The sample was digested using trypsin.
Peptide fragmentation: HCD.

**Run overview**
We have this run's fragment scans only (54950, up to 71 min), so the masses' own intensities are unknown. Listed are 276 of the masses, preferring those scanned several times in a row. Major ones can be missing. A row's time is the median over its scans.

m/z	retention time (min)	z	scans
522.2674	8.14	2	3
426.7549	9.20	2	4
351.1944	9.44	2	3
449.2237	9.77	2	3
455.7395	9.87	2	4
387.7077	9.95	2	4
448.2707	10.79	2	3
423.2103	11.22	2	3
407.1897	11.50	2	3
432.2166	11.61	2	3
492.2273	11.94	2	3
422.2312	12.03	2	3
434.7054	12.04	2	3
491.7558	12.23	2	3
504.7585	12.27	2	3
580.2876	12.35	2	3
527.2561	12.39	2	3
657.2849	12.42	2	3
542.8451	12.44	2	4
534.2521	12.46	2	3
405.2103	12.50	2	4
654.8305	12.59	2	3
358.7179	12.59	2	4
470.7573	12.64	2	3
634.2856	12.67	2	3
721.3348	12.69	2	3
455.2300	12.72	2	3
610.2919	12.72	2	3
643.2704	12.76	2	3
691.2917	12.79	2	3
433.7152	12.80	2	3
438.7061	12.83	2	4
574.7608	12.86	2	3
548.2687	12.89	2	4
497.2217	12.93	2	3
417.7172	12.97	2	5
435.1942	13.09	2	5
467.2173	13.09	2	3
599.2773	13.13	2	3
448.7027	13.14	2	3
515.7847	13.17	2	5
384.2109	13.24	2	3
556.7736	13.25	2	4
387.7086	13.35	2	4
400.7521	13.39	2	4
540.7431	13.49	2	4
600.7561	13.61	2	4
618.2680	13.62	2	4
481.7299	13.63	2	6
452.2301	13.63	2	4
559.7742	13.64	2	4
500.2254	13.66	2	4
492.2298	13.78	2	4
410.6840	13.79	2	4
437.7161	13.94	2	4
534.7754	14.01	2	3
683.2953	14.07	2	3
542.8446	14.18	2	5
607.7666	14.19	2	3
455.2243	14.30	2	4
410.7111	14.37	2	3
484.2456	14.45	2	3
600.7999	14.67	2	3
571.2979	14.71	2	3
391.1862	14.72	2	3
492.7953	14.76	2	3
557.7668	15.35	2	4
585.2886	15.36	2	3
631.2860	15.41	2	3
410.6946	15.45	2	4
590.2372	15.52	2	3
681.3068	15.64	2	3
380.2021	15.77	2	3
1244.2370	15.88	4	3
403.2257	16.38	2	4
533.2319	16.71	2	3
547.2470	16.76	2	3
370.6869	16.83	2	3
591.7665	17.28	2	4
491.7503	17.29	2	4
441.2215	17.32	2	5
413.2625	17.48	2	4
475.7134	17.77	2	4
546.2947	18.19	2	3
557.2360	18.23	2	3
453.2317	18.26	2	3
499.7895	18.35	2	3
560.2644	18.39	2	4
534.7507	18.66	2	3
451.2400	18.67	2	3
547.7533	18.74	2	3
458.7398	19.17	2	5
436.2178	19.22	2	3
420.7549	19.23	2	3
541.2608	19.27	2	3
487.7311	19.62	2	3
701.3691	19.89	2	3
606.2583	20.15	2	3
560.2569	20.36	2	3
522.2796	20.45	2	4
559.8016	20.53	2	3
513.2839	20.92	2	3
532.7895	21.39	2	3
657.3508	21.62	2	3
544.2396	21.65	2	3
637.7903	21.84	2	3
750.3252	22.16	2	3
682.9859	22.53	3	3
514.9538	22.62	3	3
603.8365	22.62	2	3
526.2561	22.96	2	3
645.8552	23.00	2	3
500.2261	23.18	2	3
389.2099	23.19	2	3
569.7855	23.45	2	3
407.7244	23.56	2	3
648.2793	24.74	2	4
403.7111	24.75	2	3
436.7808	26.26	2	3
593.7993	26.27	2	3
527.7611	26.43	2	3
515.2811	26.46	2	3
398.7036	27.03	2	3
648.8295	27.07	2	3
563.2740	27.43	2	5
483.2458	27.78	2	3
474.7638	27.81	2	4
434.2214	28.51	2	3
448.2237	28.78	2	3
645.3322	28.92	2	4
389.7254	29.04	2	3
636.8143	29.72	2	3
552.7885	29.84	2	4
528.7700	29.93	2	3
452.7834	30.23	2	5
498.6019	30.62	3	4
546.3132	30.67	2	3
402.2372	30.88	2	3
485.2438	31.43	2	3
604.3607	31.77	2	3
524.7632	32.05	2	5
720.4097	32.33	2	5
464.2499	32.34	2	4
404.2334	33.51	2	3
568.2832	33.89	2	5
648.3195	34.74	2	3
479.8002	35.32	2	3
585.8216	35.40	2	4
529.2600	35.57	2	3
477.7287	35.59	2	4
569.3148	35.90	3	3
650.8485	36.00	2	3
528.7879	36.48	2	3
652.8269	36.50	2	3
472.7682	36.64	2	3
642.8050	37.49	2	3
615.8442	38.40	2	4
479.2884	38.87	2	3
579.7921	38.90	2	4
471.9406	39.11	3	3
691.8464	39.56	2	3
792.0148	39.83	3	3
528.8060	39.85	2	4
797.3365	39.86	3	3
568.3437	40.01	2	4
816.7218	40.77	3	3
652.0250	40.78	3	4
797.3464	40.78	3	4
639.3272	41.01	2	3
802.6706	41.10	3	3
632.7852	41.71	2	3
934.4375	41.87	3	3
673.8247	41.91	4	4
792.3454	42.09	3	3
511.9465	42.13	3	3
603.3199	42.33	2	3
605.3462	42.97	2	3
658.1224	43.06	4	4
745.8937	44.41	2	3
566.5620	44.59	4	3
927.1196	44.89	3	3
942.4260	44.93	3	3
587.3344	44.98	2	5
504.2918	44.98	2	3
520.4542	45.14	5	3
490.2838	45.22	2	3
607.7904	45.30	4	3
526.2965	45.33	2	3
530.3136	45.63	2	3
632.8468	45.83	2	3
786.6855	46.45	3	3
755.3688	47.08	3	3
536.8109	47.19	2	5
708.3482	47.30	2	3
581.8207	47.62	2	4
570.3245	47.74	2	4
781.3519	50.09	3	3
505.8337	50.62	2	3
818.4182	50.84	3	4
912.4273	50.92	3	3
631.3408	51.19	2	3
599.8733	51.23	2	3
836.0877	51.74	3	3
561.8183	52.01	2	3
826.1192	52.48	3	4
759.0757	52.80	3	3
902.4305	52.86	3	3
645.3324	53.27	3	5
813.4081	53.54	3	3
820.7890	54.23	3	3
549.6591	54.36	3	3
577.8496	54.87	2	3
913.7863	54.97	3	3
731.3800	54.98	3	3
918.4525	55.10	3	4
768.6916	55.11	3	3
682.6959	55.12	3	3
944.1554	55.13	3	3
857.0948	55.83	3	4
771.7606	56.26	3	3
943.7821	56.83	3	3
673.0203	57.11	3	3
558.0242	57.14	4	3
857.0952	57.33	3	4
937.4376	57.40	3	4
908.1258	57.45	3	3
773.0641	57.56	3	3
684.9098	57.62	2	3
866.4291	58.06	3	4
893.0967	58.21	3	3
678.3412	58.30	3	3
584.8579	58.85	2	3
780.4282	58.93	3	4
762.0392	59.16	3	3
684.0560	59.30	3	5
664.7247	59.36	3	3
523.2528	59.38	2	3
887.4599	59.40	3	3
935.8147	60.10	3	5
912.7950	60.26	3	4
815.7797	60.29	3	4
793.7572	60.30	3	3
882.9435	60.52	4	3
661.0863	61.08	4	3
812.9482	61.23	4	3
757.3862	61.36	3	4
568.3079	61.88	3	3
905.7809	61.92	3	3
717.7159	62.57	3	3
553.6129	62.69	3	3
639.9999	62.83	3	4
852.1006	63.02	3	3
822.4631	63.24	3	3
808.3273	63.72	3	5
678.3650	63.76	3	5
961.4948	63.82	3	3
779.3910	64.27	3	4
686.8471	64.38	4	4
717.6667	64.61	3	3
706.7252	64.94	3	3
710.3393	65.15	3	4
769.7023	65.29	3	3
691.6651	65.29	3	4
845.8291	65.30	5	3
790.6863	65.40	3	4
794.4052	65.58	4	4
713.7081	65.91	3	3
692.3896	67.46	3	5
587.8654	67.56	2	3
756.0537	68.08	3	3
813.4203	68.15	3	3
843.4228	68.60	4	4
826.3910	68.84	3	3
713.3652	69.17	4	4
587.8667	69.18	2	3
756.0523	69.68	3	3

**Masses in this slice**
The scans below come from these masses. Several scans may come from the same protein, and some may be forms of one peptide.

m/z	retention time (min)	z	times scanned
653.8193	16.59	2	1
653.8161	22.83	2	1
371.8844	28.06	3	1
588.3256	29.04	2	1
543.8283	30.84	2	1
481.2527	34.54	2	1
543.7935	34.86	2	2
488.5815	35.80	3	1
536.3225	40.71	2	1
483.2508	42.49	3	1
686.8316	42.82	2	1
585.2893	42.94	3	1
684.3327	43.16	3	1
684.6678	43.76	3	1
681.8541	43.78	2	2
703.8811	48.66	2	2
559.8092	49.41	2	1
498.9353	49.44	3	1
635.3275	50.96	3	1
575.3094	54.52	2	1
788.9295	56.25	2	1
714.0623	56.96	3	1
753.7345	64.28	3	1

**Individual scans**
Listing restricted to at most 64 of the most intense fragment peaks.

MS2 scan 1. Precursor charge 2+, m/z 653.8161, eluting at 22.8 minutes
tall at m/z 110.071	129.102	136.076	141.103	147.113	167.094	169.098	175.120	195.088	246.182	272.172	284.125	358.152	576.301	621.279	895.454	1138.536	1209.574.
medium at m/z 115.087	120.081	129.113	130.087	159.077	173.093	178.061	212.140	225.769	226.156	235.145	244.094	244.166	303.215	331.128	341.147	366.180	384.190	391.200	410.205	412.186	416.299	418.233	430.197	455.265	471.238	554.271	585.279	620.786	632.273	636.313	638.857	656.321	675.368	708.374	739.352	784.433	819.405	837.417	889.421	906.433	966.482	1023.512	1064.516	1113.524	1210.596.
Plausible peptides:
#1 PADGAGYVGTGDVK	high, 99%
Marked peaks: 129.102 y1-18 | 130.087 y1-17 | 136.076 imm. Y | 141.103 a2 | 147.113 y1 | 159.077 GT internal | 169.098 b2 | 244.094 ADG internal | 246.182 y2 | 284.125 b3 | 331.128 GTGD internal | 341.147 b4 | 384.190 a5 | 391.200 AGYV internal | 412.186 b5 | 418.233 y4 | 576.301 y6 | 632.273 b7 | 675.368 y7 | 895.454 y9 | 966.482 y10 | 1023.512 y11 | 1138.536 y12 | 1209.574 y13

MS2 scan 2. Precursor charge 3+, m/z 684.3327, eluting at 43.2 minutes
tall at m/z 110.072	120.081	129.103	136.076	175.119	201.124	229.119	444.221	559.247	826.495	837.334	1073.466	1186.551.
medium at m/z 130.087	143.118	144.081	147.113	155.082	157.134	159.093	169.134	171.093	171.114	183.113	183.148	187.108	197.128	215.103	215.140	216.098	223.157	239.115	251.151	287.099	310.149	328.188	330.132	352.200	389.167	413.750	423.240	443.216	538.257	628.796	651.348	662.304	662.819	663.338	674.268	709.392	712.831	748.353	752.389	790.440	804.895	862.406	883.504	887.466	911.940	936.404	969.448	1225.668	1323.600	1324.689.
Plausible peptides:
#1 LDVDIATHIHVYDDGPDR	high, 99%
Marked peaks: 110.072 imm. H | 136.076 imm. Y | 155.082 GP internal | 175.119 y1 | 187.108 DV-28 internal | 201.124 a2 | 215.103 DV internal | 223.157 HI-28 internal | 229.119 b2 | 239.115 TH internal | 251.151 HI internal | 310.149 ATH internal | 328.188 b3 | 330.132 DVD internal | 352.200 THI internal | 443.216 b4 | 444.221 y4 | 559.247 y5 | 662.304 y11^2 | 674.268 y6 | 712.831 y12^2 | 748.353 y13^2 | 804.895 y14^2 | 837.334 y7 | 862.406 y15^2 | 911.940 y16^2 | 936.404 y8 | 969.448 y17^2 | 1073.466 y9 | 1186.551 y10 | 1323.600 y11

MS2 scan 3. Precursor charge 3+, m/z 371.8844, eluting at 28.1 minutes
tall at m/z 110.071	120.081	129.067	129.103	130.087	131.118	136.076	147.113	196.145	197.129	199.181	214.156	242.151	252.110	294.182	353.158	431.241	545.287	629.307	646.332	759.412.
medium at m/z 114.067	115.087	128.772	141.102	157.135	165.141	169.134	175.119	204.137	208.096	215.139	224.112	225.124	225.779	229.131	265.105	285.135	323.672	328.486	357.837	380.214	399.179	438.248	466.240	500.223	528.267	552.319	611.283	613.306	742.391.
Plausible peptides:
#1 IQILTNHFK	high, 99%
Marked peaks: 110.071 imm. H | 120.081 imm. F | 129.103 y1-18 | 130.087 y1-17 | 147.113 y1 | 197.129 LT-18 internal | 214.156 a2 | 215.139 LT internal | 225.124 b2-17 | 242.151 b2 | 252.110 NH internal | 285.135 HF internal | 294.182 y2 | 323.672 y5^2 | 353.158 TNH internal | 380.214 y6^2 | 399.179 NHF internal | 431.241 y3 | 466.240 LTNH internal | 545.287 y4 | 629.307 y5-17 | 646.332 y5 | 742.391 y6-17 | 759.412 y6

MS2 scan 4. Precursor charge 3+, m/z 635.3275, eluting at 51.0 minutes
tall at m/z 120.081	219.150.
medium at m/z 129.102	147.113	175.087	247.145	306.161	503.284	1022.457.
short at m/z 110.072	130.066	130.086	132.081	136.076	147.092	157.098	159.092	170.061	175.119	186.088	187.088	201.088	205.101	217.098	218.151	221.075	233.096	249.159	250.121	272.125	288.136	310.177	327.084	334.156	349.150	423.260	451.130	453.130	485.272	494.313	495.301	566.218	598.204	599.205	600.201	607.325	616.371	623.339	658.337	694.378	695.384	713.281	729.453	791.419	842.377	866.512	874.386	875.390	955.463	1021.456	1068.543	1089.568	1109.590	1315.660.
Plausible peptides:
#1 FWANYIDQHLIPSTAK	fairly high, 95%
Marked peaks: 110.072 imm. H | 120.081 imm. F | 129.102 y1-18 | 130.086 y1-17 | 136.076 imm. Y | 147.113 y1 | 159.092 imm. W | 186.088 AN internal | 218.151 y2 | 306.161 a2 | 334.156 b2 | 349.150 ANY internal | 485.272 y5-18 | 503.284 y5 | 616.371 y6 | 729.453 y7 | 866.512 y8 | 1109.590 y10

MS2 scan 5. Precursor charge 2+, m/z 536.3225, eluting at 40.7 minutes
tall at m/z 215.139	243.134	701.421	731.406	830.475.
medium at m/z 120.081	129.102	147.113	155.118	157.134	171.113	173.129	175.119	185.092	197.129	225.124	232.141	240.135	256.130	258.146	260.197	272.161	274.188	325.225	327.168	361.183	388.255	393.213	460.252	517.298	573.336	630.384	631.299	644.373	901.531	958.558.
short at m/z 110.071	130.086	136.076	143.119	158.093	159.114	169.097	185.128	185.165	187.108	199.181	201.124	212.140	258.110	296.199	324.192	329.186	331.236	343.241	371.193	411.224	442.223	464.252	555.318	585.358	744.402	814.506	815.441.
Plausible peptides:
#1 LGSIAIEGALK	high, 99%
Marked peaks: 129.102 y1-18 | 130.086 y1-17 | 143.119 a2 | 147.113 y1 | 171.113 b2 | 240.135 b3-18 | 258.110 EGA internal | 258.146 b3 | 260.197 y2 | 272.161 SIA internal | 331.236 y3 | 371.193 AIEG internal | 388.255 y4 | 517.298 y5 | 630.384 y6 | 701.421 y7 | 814.506 y8 | 901.531 y9 | 958.558 y10

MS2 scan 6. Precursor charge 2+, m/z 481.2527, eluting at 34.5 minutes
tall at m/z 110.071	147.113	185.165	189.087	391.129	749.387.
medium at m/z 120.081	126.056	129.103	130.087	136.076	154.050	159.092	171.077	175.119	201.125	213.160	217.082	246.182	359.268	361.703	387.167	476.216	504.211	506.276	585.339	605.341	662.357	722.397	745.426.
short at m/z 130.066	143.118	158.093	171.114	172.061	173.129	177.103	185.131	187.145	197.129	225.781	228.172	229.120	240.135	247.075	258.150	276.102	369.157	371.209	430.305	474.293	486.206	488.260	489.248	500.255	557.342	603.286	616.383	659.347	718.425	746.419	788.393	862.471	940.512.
Plausible peptides:
#1 SEEWALVK	high, 99%
Marked peaks: 129.103 y1-18 | 130.087 y1-17 | 147.113 y1 | 159.092 imm. W | 189.087 a2 | 217.082 b2 | 228.172 y2-18 | 246.182 y2 | 359.268 y3 | 369.157 EWA-18 internal | 371.209 WAL internal | 387.167 EWA internal | 430.305 y4 | 500.255 EWAL internal | 616.383 y5 | 745.426 y6
Probably mixed in: RLSVEHIVPSFR, 3+, precursor 480.61. Ions: 175.119 y1 | 506.276 y4 | 585.339 b5 | 605.341 y5 | 718.425 y6 | 722.397 b6

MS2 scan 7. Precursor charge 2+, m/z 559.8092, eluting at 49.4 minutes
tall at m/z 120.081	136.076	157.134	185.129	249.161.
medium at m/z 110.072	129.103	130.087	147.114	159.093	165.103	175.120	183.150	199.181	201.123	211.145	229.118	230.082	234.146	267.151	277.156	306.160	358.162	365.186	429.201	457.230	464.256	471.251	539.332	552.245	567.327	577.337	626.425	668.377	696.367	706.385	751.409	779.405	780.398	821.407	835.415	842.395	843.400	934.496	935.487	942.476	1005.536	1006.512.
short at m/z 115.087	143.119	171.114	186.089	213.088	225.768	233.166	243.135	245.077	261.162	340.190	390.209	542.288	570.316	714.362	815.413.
Plausible peptides:
#1 IALDELVMSK	high, 99%
Marked peaks: 129.103 y1-18 | 130.087 y1-17 | 147.114 y1 | 157.134 a2 | 185.129 b2 | 234.146 y2 | 358.162 LDE internal | 365.186 y3 | 429.201 ALDE internal | 457.230 DELV internal | 464.256 y4 | 542.288 b5 | 577.337 y5 | 706.385 y6 | 821.407 y7 | 934.496 y8 | 1005.536 y9

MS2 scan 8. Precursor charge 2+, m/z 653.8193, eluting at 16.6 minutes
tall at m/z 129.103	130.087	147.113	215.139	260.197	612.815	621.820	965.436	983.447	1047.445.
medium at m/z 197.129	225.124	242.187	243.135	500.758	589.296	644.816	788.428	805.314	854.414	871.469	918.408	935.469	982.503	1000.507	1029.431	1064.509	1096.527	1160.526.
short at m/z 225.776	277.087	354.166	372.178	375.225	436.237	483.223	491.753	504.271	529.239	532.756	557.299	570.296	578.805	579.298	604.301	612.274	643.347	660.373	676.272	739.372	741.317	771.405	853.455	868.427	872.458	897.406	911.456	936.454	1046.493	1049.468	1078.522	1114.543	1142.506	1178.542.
Plausible peptides:
#1 ELEM[Oxidation]QREDLK	high, 99%
Marked peaks: 129.103 y1-18 | 130.087 y1-17 | 147.113 y1 | 215.139 a2 | 225.124 b2-18 | 242.187 y2-18 | 243.135 b2 | 260.197 y2 | 277.087 EM[Oxidation] internal | 354.166 b3-18 | 372.178 b3 | 375.225 y3 | 500.758 y8-64^2 | 504.271 y4 | 529.239 QRED internal | 532.756 y8^2 | 557.299 y9-64^2 | 589.296 y9^2 | 621.820 parent-64^2 | 643.347 y5-17 | 644.816 parent-18^2 | 660.373 y5 | 739.372 b6-64 | 771.405 y6-17 | 788.428 y6 | 871.469 y7-64 | 935.469 y7 | 983.447 b8-64 | 1000.507 y8-64 | 1029.431 b8-18 | 1046.493 y8-18 | 1047.445 b8 | 1064.509 y8 | 1096.527 b9-64 | 1142.506 b9-18 | 1160.526 b9

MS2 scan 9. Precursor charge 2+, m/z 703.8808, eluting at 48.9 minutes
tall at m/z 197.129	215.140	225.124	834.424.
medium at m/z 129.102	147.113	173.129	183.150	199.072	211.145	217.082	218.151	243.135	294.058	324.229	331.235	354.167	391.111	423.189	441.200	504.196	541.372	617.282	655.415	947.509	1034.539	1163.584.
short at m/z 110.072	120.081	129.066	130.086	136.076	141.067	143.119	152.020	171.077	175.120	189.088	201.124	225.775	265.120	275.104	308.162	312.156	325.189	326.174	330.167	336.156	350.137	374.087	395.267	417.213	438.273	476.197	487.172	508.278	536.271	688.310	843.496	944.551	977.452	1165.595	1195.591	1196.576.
Plausible peptides:
#1 EYGITAEAVIAAAK	medium, 80%
Marked peaks: 129.102 y1-18 | 130.086 y1-17 | 136.076 imm. Y | 147.113 y1 | 201.124 y2-17 | 218.151 y2 | 265.120 a2 | 275.104 b2-18 | 350.137 b3 | 843.496 y9 | 944.551 y10

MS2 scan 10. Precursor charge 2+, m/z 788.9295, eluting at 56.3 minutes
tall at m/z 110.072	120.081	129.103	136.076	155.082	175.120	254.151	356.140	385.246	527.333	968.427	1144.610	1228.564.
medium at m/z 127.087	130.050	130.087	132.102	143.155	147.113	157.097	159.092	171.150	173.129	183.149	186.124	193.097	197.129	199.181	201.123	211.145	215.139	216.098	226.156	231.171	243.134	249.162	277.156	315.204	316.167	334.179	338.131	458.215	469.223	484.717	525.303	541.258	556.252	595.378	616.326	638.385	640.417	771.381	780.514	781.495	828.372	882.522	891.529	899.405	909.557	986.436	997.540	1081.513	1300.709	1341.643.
Plausible peptides:
#1 IYGVFDNQLPAALR	high, 99%
Marked peaks: 120.081 imm. F | 136.076 imm. Y | 175.120 y1 | 249.162 a2 | 277.156 b2 | 316.167 b3-18 | 334.179 b3 | 527.333 y5 | 640.417 y6 | 882.522 y8 | 997.540 y9 | 1144.610 y10 | 1300.709 y12

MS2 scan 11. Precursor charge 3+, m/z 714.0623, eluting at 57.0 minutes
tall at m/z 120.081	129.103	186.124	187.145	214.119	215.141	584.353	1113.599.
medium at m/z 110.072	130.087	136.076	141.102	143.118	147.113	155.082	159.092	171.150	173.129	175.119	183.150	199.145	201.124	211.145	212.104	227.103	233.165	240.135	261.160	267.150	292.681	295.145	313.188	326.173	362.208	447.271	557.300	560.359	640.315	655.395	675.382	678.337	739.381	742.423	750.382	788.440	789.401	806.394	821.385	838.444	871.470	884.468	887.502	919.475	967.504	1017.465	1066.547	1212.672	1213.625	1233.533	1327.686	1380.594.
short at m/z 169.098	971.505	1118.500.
Plausible peptides:
#1 VVPLFEKLDDLESAPAAVAR	fairly high, 90%
Marked peaks: 120.081 imm. F | 171.150 a2 | 175.119 y1 | 199.145 b2 | 240.135 APA internal | 292.681 y6^2 | 584.353 y6 | 655.395 y7 | 742.423 y8 | 871.470 y9 | 1327.686 y13
Probably mixed in: NVVPEVWQVLDK, 2+, precursor 713.39. Ions: 147.113 y1 | 214.119 b2 | 313.188 b3 | 887.502 y7 | 1113.599 y9 | 1212.672 y10

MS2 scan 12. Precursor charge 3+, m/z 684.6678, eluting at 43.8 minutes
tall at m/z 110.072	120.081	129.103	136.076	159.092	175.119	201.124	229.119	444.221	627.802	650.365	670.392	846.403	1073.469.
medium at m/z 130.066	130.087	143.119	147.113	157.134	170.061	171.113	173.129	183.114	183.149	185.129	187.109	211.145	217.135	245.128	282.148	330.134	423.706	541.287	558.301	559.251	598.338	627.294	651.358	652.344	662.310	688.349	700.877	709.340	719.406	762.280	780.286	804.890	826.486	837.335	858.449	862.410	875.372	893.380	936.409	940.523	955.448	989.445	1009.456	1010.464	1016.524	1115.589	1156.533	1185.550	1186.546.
Plausible peptides:
#1 LDVDIATHIHVYDDGPDR at M+1	high, 99%
Marked peaks: 110.072 imm. H | 136.076 imm. Y | 175.119 y1 | 201.124 a2 | 229.119 b2 | 444.221 y4 | 558.301 b10^2 | 559.251 y5 | 662.310 y11^2 | 804.890 y14^2 | 837.335 y7 | 862.410 y15^2 | 936.409 y8 | 1073.469 y9 | 1115.589 b10 | 1186.546 y10

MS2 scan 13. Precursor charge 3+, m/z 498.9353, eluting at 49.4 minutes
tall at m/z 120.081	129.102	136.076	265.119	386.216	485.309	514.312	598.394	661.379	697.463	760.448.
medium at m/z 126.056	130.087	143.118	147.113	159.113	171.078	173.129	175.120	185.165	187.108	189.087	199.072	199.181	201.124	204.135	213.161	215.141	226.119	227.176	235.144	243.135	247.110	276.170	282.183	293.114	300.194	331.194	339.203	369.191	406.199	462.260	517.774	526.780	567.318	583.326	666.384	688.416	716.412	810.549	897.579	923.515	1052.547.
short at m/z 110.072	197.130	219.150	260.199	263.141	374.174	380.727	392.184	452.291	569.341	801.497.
Plausible peptides:
#1 ESLIEYVFKPNR	high, 99%
Marked peaks: 120.081 imm. F | 136.076 imm. Y | 175.120 y1 | 189.087 a2 | 199.072 b2-18 | 331.194 y5^2 | 369.191 y3-17 | 374.174 EYV-18 internal | 380.727 y6^2 | 386.216 y3 | 392.184 EYV internal | 406.199 IEY internal | 462.260 y7^2 | 514.312 y4 | 517.774 y8-18^2 | 526.780 y8^2 | 583.326 y9^2 | 661.379 y5 | 760.448 y6 | 923.515 y7 | 1052.547 y8

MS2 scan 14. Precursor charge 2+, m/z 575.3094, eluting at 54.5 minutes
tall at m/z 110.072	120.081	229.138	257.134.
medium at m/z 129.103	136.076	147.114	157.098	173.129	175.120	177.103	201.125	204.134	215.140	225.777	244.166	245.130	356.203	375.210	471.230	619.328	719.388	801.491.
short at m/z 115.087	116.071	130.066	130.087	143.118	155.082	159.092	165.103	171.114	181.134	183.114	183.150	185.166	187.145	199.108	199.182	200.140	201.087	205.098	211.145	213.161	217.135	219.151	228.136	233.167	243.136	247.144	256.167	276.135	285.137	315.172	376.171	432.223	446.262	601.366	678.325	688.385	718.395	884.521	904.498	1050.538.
Plausible peptides:
#1 VGFQVPFMPK	high, 99%
Marked peaks: 120.081 imm. F | 129.103 a2 | 130.087 y1-17 | 147.114 y1 | 157.098 b2 | 244.166 y2 | 375.210 y3 | 376.171 PFM internal | 432.223 b4 | 619.328 y5 | 718.395 y6 | 1050.538 y9

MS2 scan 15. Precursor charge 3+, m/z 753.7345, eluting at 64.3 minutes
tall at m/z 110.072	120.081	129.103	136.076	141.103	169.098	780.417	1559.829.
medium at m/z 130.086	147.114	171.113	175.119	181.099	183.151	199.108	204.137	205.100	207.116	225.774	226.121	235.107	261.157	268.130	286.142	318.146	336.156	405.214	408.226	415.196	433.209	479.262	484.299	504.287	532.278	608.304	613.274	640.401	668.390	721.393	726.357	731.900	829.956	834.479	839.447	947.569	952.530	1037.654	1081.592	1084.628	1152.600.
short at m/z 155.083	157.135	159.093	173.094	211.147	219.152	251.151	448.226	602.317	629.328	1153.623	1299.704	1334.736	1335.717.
Plausible peptides:
#1 PAPTSFVPGASYHLLIEAFGGK	high, 99%
Marked peaks: 110.072 imm. H | 120.081 imm. F | 129.103 y1-18 | 130.086 y1-17 | 136.076 imm. Y | 141.103 a2 | 147.114 y1 | 155.083 PG internal | 169.098 b2 | 171.113 PT-28 internal | 181.099 PT-18 internal | 199.108 PT internal | 204.137 y2 | 205.100 FG internal | 207.116 SF-28 internal | 226.121 PGA internal | 235.107 SF internal | 251.151 HL internal | 261.157 y3 | 268.130 PTS-18 internal | 286.142 PTS internal | 318.146 TSF-18 internal | 336.156 TSF internal | 408.226 y4 | 433.209 PTSF internal | 479.262 y5 | 532.278 PTSFV internal | 608.304 y6 | 613.274 PGASYH internal | 721.393 y7 | 731.900 y14^2 | 780.417 y15^2 | 829.956 y16^2 | 834.479 y8 | 947.569 y9 | 1081.592 y21^2 | 1084.628 y10 | 1334.736 y12 | 1559.829 y15

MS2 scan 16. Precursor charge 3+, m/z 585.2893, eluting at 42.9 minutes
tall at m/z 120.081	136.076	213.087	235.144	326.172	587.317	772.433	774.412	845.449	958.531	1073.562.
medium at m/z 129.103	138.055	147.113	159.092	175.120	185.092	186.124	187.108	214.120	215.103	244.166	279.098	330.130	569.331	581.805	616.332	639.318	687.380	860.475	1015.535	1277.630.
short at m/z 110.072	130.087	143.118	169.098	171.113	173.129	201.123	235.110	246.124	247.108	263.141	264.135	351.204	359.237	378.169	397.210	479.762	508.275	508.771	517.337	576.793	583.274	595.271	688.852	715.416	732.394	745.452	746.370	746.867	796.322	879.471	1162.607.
Plausible peptides:
#1 VYDVDFGWGKPESVR	high, 99%
Marked peaks: 120.081 imm. F | 136.076 imm. Y | 159.092 imm. W | 175.120 y1 | 235.144 a2 | 263.141 b2 | 330.130 DVD internal | 378.169 b3 | 479.762 y8^2 | 508.275 y9^2 | 581.805 y10^2 | 587.317 y5 | 639.318 y11^2 | 688.852 y12^2 | 715.416 y6 | 746.370 y13^2 | 746.867 y13^2 13C | 772.433 y7 | 1015.535 y9 | 1162.607 y10 | 1277.630 y11

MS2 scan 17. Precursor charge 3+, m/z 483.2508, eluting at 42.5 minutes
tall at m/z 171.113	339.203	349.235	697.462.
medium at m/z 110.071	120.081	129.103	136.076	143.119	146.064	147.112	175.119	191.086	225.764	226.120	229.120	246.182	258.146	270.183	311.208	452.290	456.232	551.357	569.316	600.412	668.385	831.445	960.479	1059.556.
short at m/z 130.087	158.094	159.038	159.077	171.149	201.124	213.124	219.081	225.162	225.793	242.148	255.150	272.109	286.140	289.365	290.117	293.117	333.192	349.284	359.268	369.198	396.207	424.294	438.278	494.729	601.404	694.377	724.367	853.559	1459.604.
Plausible peptides:
#1 MSAVVEYVLSGHR	high, 99%
Marked peaks: 110.071 imm. H | 136.076 imm. Y | 158.094 y1-17 | 175.119 y1 | 191.086 a2 | 219.081 b2 | 258.146 SAV internal | 272.109 b3-18 | 290.117 b3 | 369.198 y3 | 456.232 y4 | 569.316 y5 | 668.385 y6 | 831.445 y7 | 960.479 y8 | 1059.556 y9
Probably mixed in: LGVPGAIIVK, 2+, precursor 483.82. Ions: 147.112 y1 | 171.113 b2 | 246.182 y2 | 270.183 b3 | 359.268 y3 | 600.412 y6 | 697.462 y7

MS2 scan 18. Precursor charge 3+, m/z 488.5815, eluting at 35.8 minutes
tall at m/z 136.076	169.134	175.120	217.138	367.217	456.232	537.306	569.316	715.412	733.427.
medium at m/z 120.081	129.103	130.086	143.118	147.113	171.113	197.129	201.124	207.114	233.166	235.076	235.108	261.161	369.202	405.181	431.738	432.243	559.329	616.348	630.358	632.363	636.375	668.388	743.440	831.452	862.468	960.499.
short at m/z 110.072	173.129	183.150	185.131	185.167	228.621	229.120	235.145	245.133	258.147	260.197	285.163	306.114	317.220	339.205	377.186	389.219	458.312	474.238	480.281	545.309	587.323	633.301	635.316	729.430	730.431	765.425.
Against scan 17, the neutral mass is about 15.99 Da heavier. The peaks in common include scan 17's y1, y3, y4, y5, y6, y7 and y8. Moved by the same mass: that scan's b2 to 235.076, b3 to 306.114.
Plausible peptides:
#1 M[Oxidation]SAVVEYVLSGHR	high, 99%
Marked peaks: 110.072 imm. H | 136.076 imm. Y | 175.120 y1 | 228.621 y4^2 | 235.076 b2 | 258.147 SAV internal | 285.163 y5^2 | 306.114 b3 | 369.202 y3 | 377.186 a4 | 405.181 b4 | 456.232 y4 | 569.316 y5 | 633.301 b6 | 668.388 y6 | 831.452 y7 | 960.499 y8
Probably mixed in: LMPVGYGIK, 2+, precursor 489.27. Ions: 147.113 y1 | 245.133 b2 | 260.197 y2 | 317.220 y3 | 480.281 y4 | 537.306 y5 | 636.375 y6 | 733.427 y7

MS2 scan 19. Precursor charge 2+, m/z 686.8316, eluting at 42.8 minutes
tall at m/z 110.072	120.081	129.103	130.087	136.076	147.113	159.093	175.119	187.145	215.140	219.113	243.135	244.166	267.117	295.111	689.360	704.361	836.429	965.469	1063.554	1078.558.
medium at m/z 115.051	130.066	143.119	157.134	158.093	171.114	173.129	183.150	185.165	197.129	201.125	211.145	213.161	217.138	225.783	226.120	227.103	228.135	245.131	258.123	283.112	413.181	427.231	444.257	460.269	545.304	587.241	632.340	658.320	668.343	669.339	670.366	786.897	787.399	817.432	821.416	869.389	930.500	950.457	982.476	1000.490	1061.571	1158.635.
Plausible peptides:
#1 YMLEFGSTPTAR	high, 99%
Marked peaks: 120.081 imm. F | 136.076 imm. Y | 158.093 y1-17 | 175.119 y1 | 267.117 a2 | 295.111 b2 | 427.231 y4-17 | 444.257 y4 | 545.304 y5 | 632.340 y6 | 689.360 y7 | 836.429 y8 | 965.469 y9 | 1078.558 y10

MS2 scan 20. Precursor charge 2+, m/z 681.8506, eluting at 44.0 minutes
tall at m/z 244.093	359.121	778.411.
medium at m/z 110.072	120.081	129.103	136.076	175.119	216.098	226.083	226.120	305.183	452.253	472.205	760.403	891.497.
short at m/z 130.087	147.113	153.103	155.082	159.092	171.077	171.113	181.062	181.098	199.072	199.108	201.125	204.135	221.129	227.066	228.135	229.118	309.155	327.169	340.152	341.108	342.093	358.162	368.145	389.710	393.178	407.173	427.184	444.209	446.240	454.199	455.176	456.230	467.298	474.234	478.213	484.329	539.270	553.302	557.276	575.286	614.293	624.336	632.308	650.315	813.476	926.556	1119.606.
Plausible peptides:
#1 NEDLIPGATFTGK	high, 99%
Marked peaks: 120.081 imm. F | 129.103 y1-18 | 130.087 y1-17 | 147.113 y1 | 155.082 PG internal | 201.125 DL-28 internal | 204.135 y2 | 216.098 a2 | 226.083 b2-18 | 226.120 PGA internal | 227.066 b2-17 | 229.118 DL internal | 244.093 b2 | 305.183 y3 | 327.169 PGAT internal | 340.152 EDL-18 internal | 341.108 b3-18 | 342.093 b3-17 | 358.162 EDL internal | 359.121 b3 | 389.710 y8^2 | 444.209 a4 | 452.253 y4 | 454.199 b4-18 | 455.176 b4-17 | 472.205 b4 | 474.234 PGATF internal | 553.302 y5 | 575.286 PGATFT internal | 624.336 y6 | 760.403 y8-18 | 778.411 y8 | 891.497 y9 | 1119.606 y11

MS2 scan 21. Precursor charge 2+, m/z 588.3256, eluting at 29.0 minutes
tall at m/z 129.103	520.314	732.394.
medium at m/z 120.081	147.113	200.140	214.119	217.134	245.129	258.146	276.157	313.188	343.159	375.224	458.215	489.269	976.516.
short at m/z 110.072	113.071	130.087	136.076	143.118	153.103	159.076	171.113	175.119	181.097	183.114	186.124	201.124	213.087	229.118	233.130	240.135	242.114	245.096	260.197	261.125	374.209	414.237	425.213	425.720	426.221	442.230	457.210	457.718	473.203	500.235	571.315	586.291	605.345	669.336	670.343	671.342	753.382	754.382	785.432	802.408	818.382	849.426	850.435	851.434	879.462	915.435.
Plausible peptides:
#1 AKPFPDPYLK	high, 99%
Marked peaks: 120.081 imm. F | 129.103 y1-18 | 130.087 y1-17 | 136.076 imm. Y | 147.113 y1 | 183.114 b2-17 | 200.140 b2 | 260.197 y2 | 374.209 PYL internal | 457.210 PFPD internal | 473.203 PDPY internal | 520.314 y4 | 586.291 PDPYL internal | 732.394 y6 | 879.462 y7 | 976.516 y8

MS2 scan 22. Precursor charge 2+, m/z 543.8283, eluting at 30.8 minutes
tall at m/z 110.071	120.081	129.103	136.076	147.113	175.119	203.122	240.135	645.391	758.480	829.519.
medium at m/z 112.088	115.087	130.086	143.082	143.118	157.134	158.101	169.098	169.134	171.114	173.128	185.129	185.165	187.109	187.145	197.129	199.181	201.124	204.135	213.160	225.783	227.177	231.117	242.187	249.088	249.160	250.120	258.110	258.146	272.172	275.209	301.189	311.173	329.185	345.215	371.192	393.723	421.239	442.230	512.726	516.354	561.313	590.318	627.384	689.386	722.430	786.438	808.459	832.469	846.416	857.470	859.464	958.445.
Plausible peptides:
#1 GSIAIEGALKK	high, 99%
Marked peaks: 129.103 y1-18 | 130.086 y1-17 | 147.113 y1 | 240.135 b3-18 | 258.110 EGA internal | 258.146 b3 | 275.209 y2 | 301.189 a4 | 311.173 b4-18 | 329.185 b4 | 371.192 AIEG internal | 516.354 y5 | 627.384 y6-18 | 645.391 y6 | 758.480 y7 | 829.519 y8

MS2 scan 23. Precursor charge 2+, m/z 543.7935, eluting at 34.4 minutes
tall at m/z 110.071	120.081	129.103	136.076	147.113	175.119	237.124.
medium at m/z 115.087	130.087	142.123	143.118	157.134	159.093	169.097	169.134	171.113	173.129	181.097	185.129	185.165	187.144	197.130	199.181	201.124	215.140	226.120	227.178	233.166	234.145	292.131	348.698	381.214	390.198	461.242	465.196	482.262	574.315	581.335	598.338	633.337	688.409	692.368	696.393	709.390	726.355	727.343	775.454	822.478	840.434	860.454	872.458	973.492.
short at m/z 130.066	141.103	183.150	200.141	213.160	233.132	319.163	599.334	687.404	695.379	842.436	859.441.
Plausible peptides:
#1 LTYQVTFSK	high, 99%
Marked peaks: 120.081 imm. F | 129.103 y1-18 | 130.087 y1-17 | 136.076 imm. Y | 147.113 y1 | 187.144 a2 | 197.130 b2-18 | 215.140 b2 | 234.145 y2 | 381.214 y3 | 482.262 y4 | 581.335 y5 | 692.368 y6-17 | 709.390 y6 | 872.458 y7 | 973.492 y8

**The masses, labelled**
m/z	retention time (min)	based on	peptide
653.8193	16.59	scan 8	ELEM[Oxidation]QREDLK
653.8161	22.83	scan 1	PADGAGYVGTGDVK
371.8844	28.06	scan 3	IQILTNHFK
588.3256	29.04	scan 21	AKPFPDPYLK
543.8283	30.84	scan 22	GSIAIEGALKK
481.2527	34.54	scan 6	SEEWALVK
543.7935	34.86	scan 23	LTYQVTFSK
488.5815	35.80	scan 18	M[Oxidation]SAVVEYVLSGHR
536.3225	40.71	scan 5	LGSIAIEGALK
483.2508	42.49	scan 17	MSAVVEYVLSGHR
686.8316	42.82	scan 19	YMLEFGSTPTAR
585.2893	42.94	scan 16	VYDVDFGWGKPESVR
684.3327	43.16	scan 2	LDVDIATHIHVYDDGPDR
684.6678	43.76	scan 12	LDVDIATHIHVYDDGPDR at M+1
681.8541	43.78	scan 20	NEDLIPGATFTGK
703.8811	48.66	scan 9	EYGITAEAVIAAAK (uncertain)
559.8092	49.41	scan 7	IALDELVMSK
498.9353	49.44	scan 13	ESLIEYVFKPNR
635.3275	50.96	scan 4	FWANYIDQHLIPSTAK
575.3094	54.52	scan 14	VGFQVPFMPK
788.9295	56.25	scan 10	IYGVFDNQLPAALR
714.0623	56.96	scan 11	VVPLFEKLDDLESAPAAVAR
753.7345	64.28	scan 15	PAPTSFVPGASYHLLIEAFGGK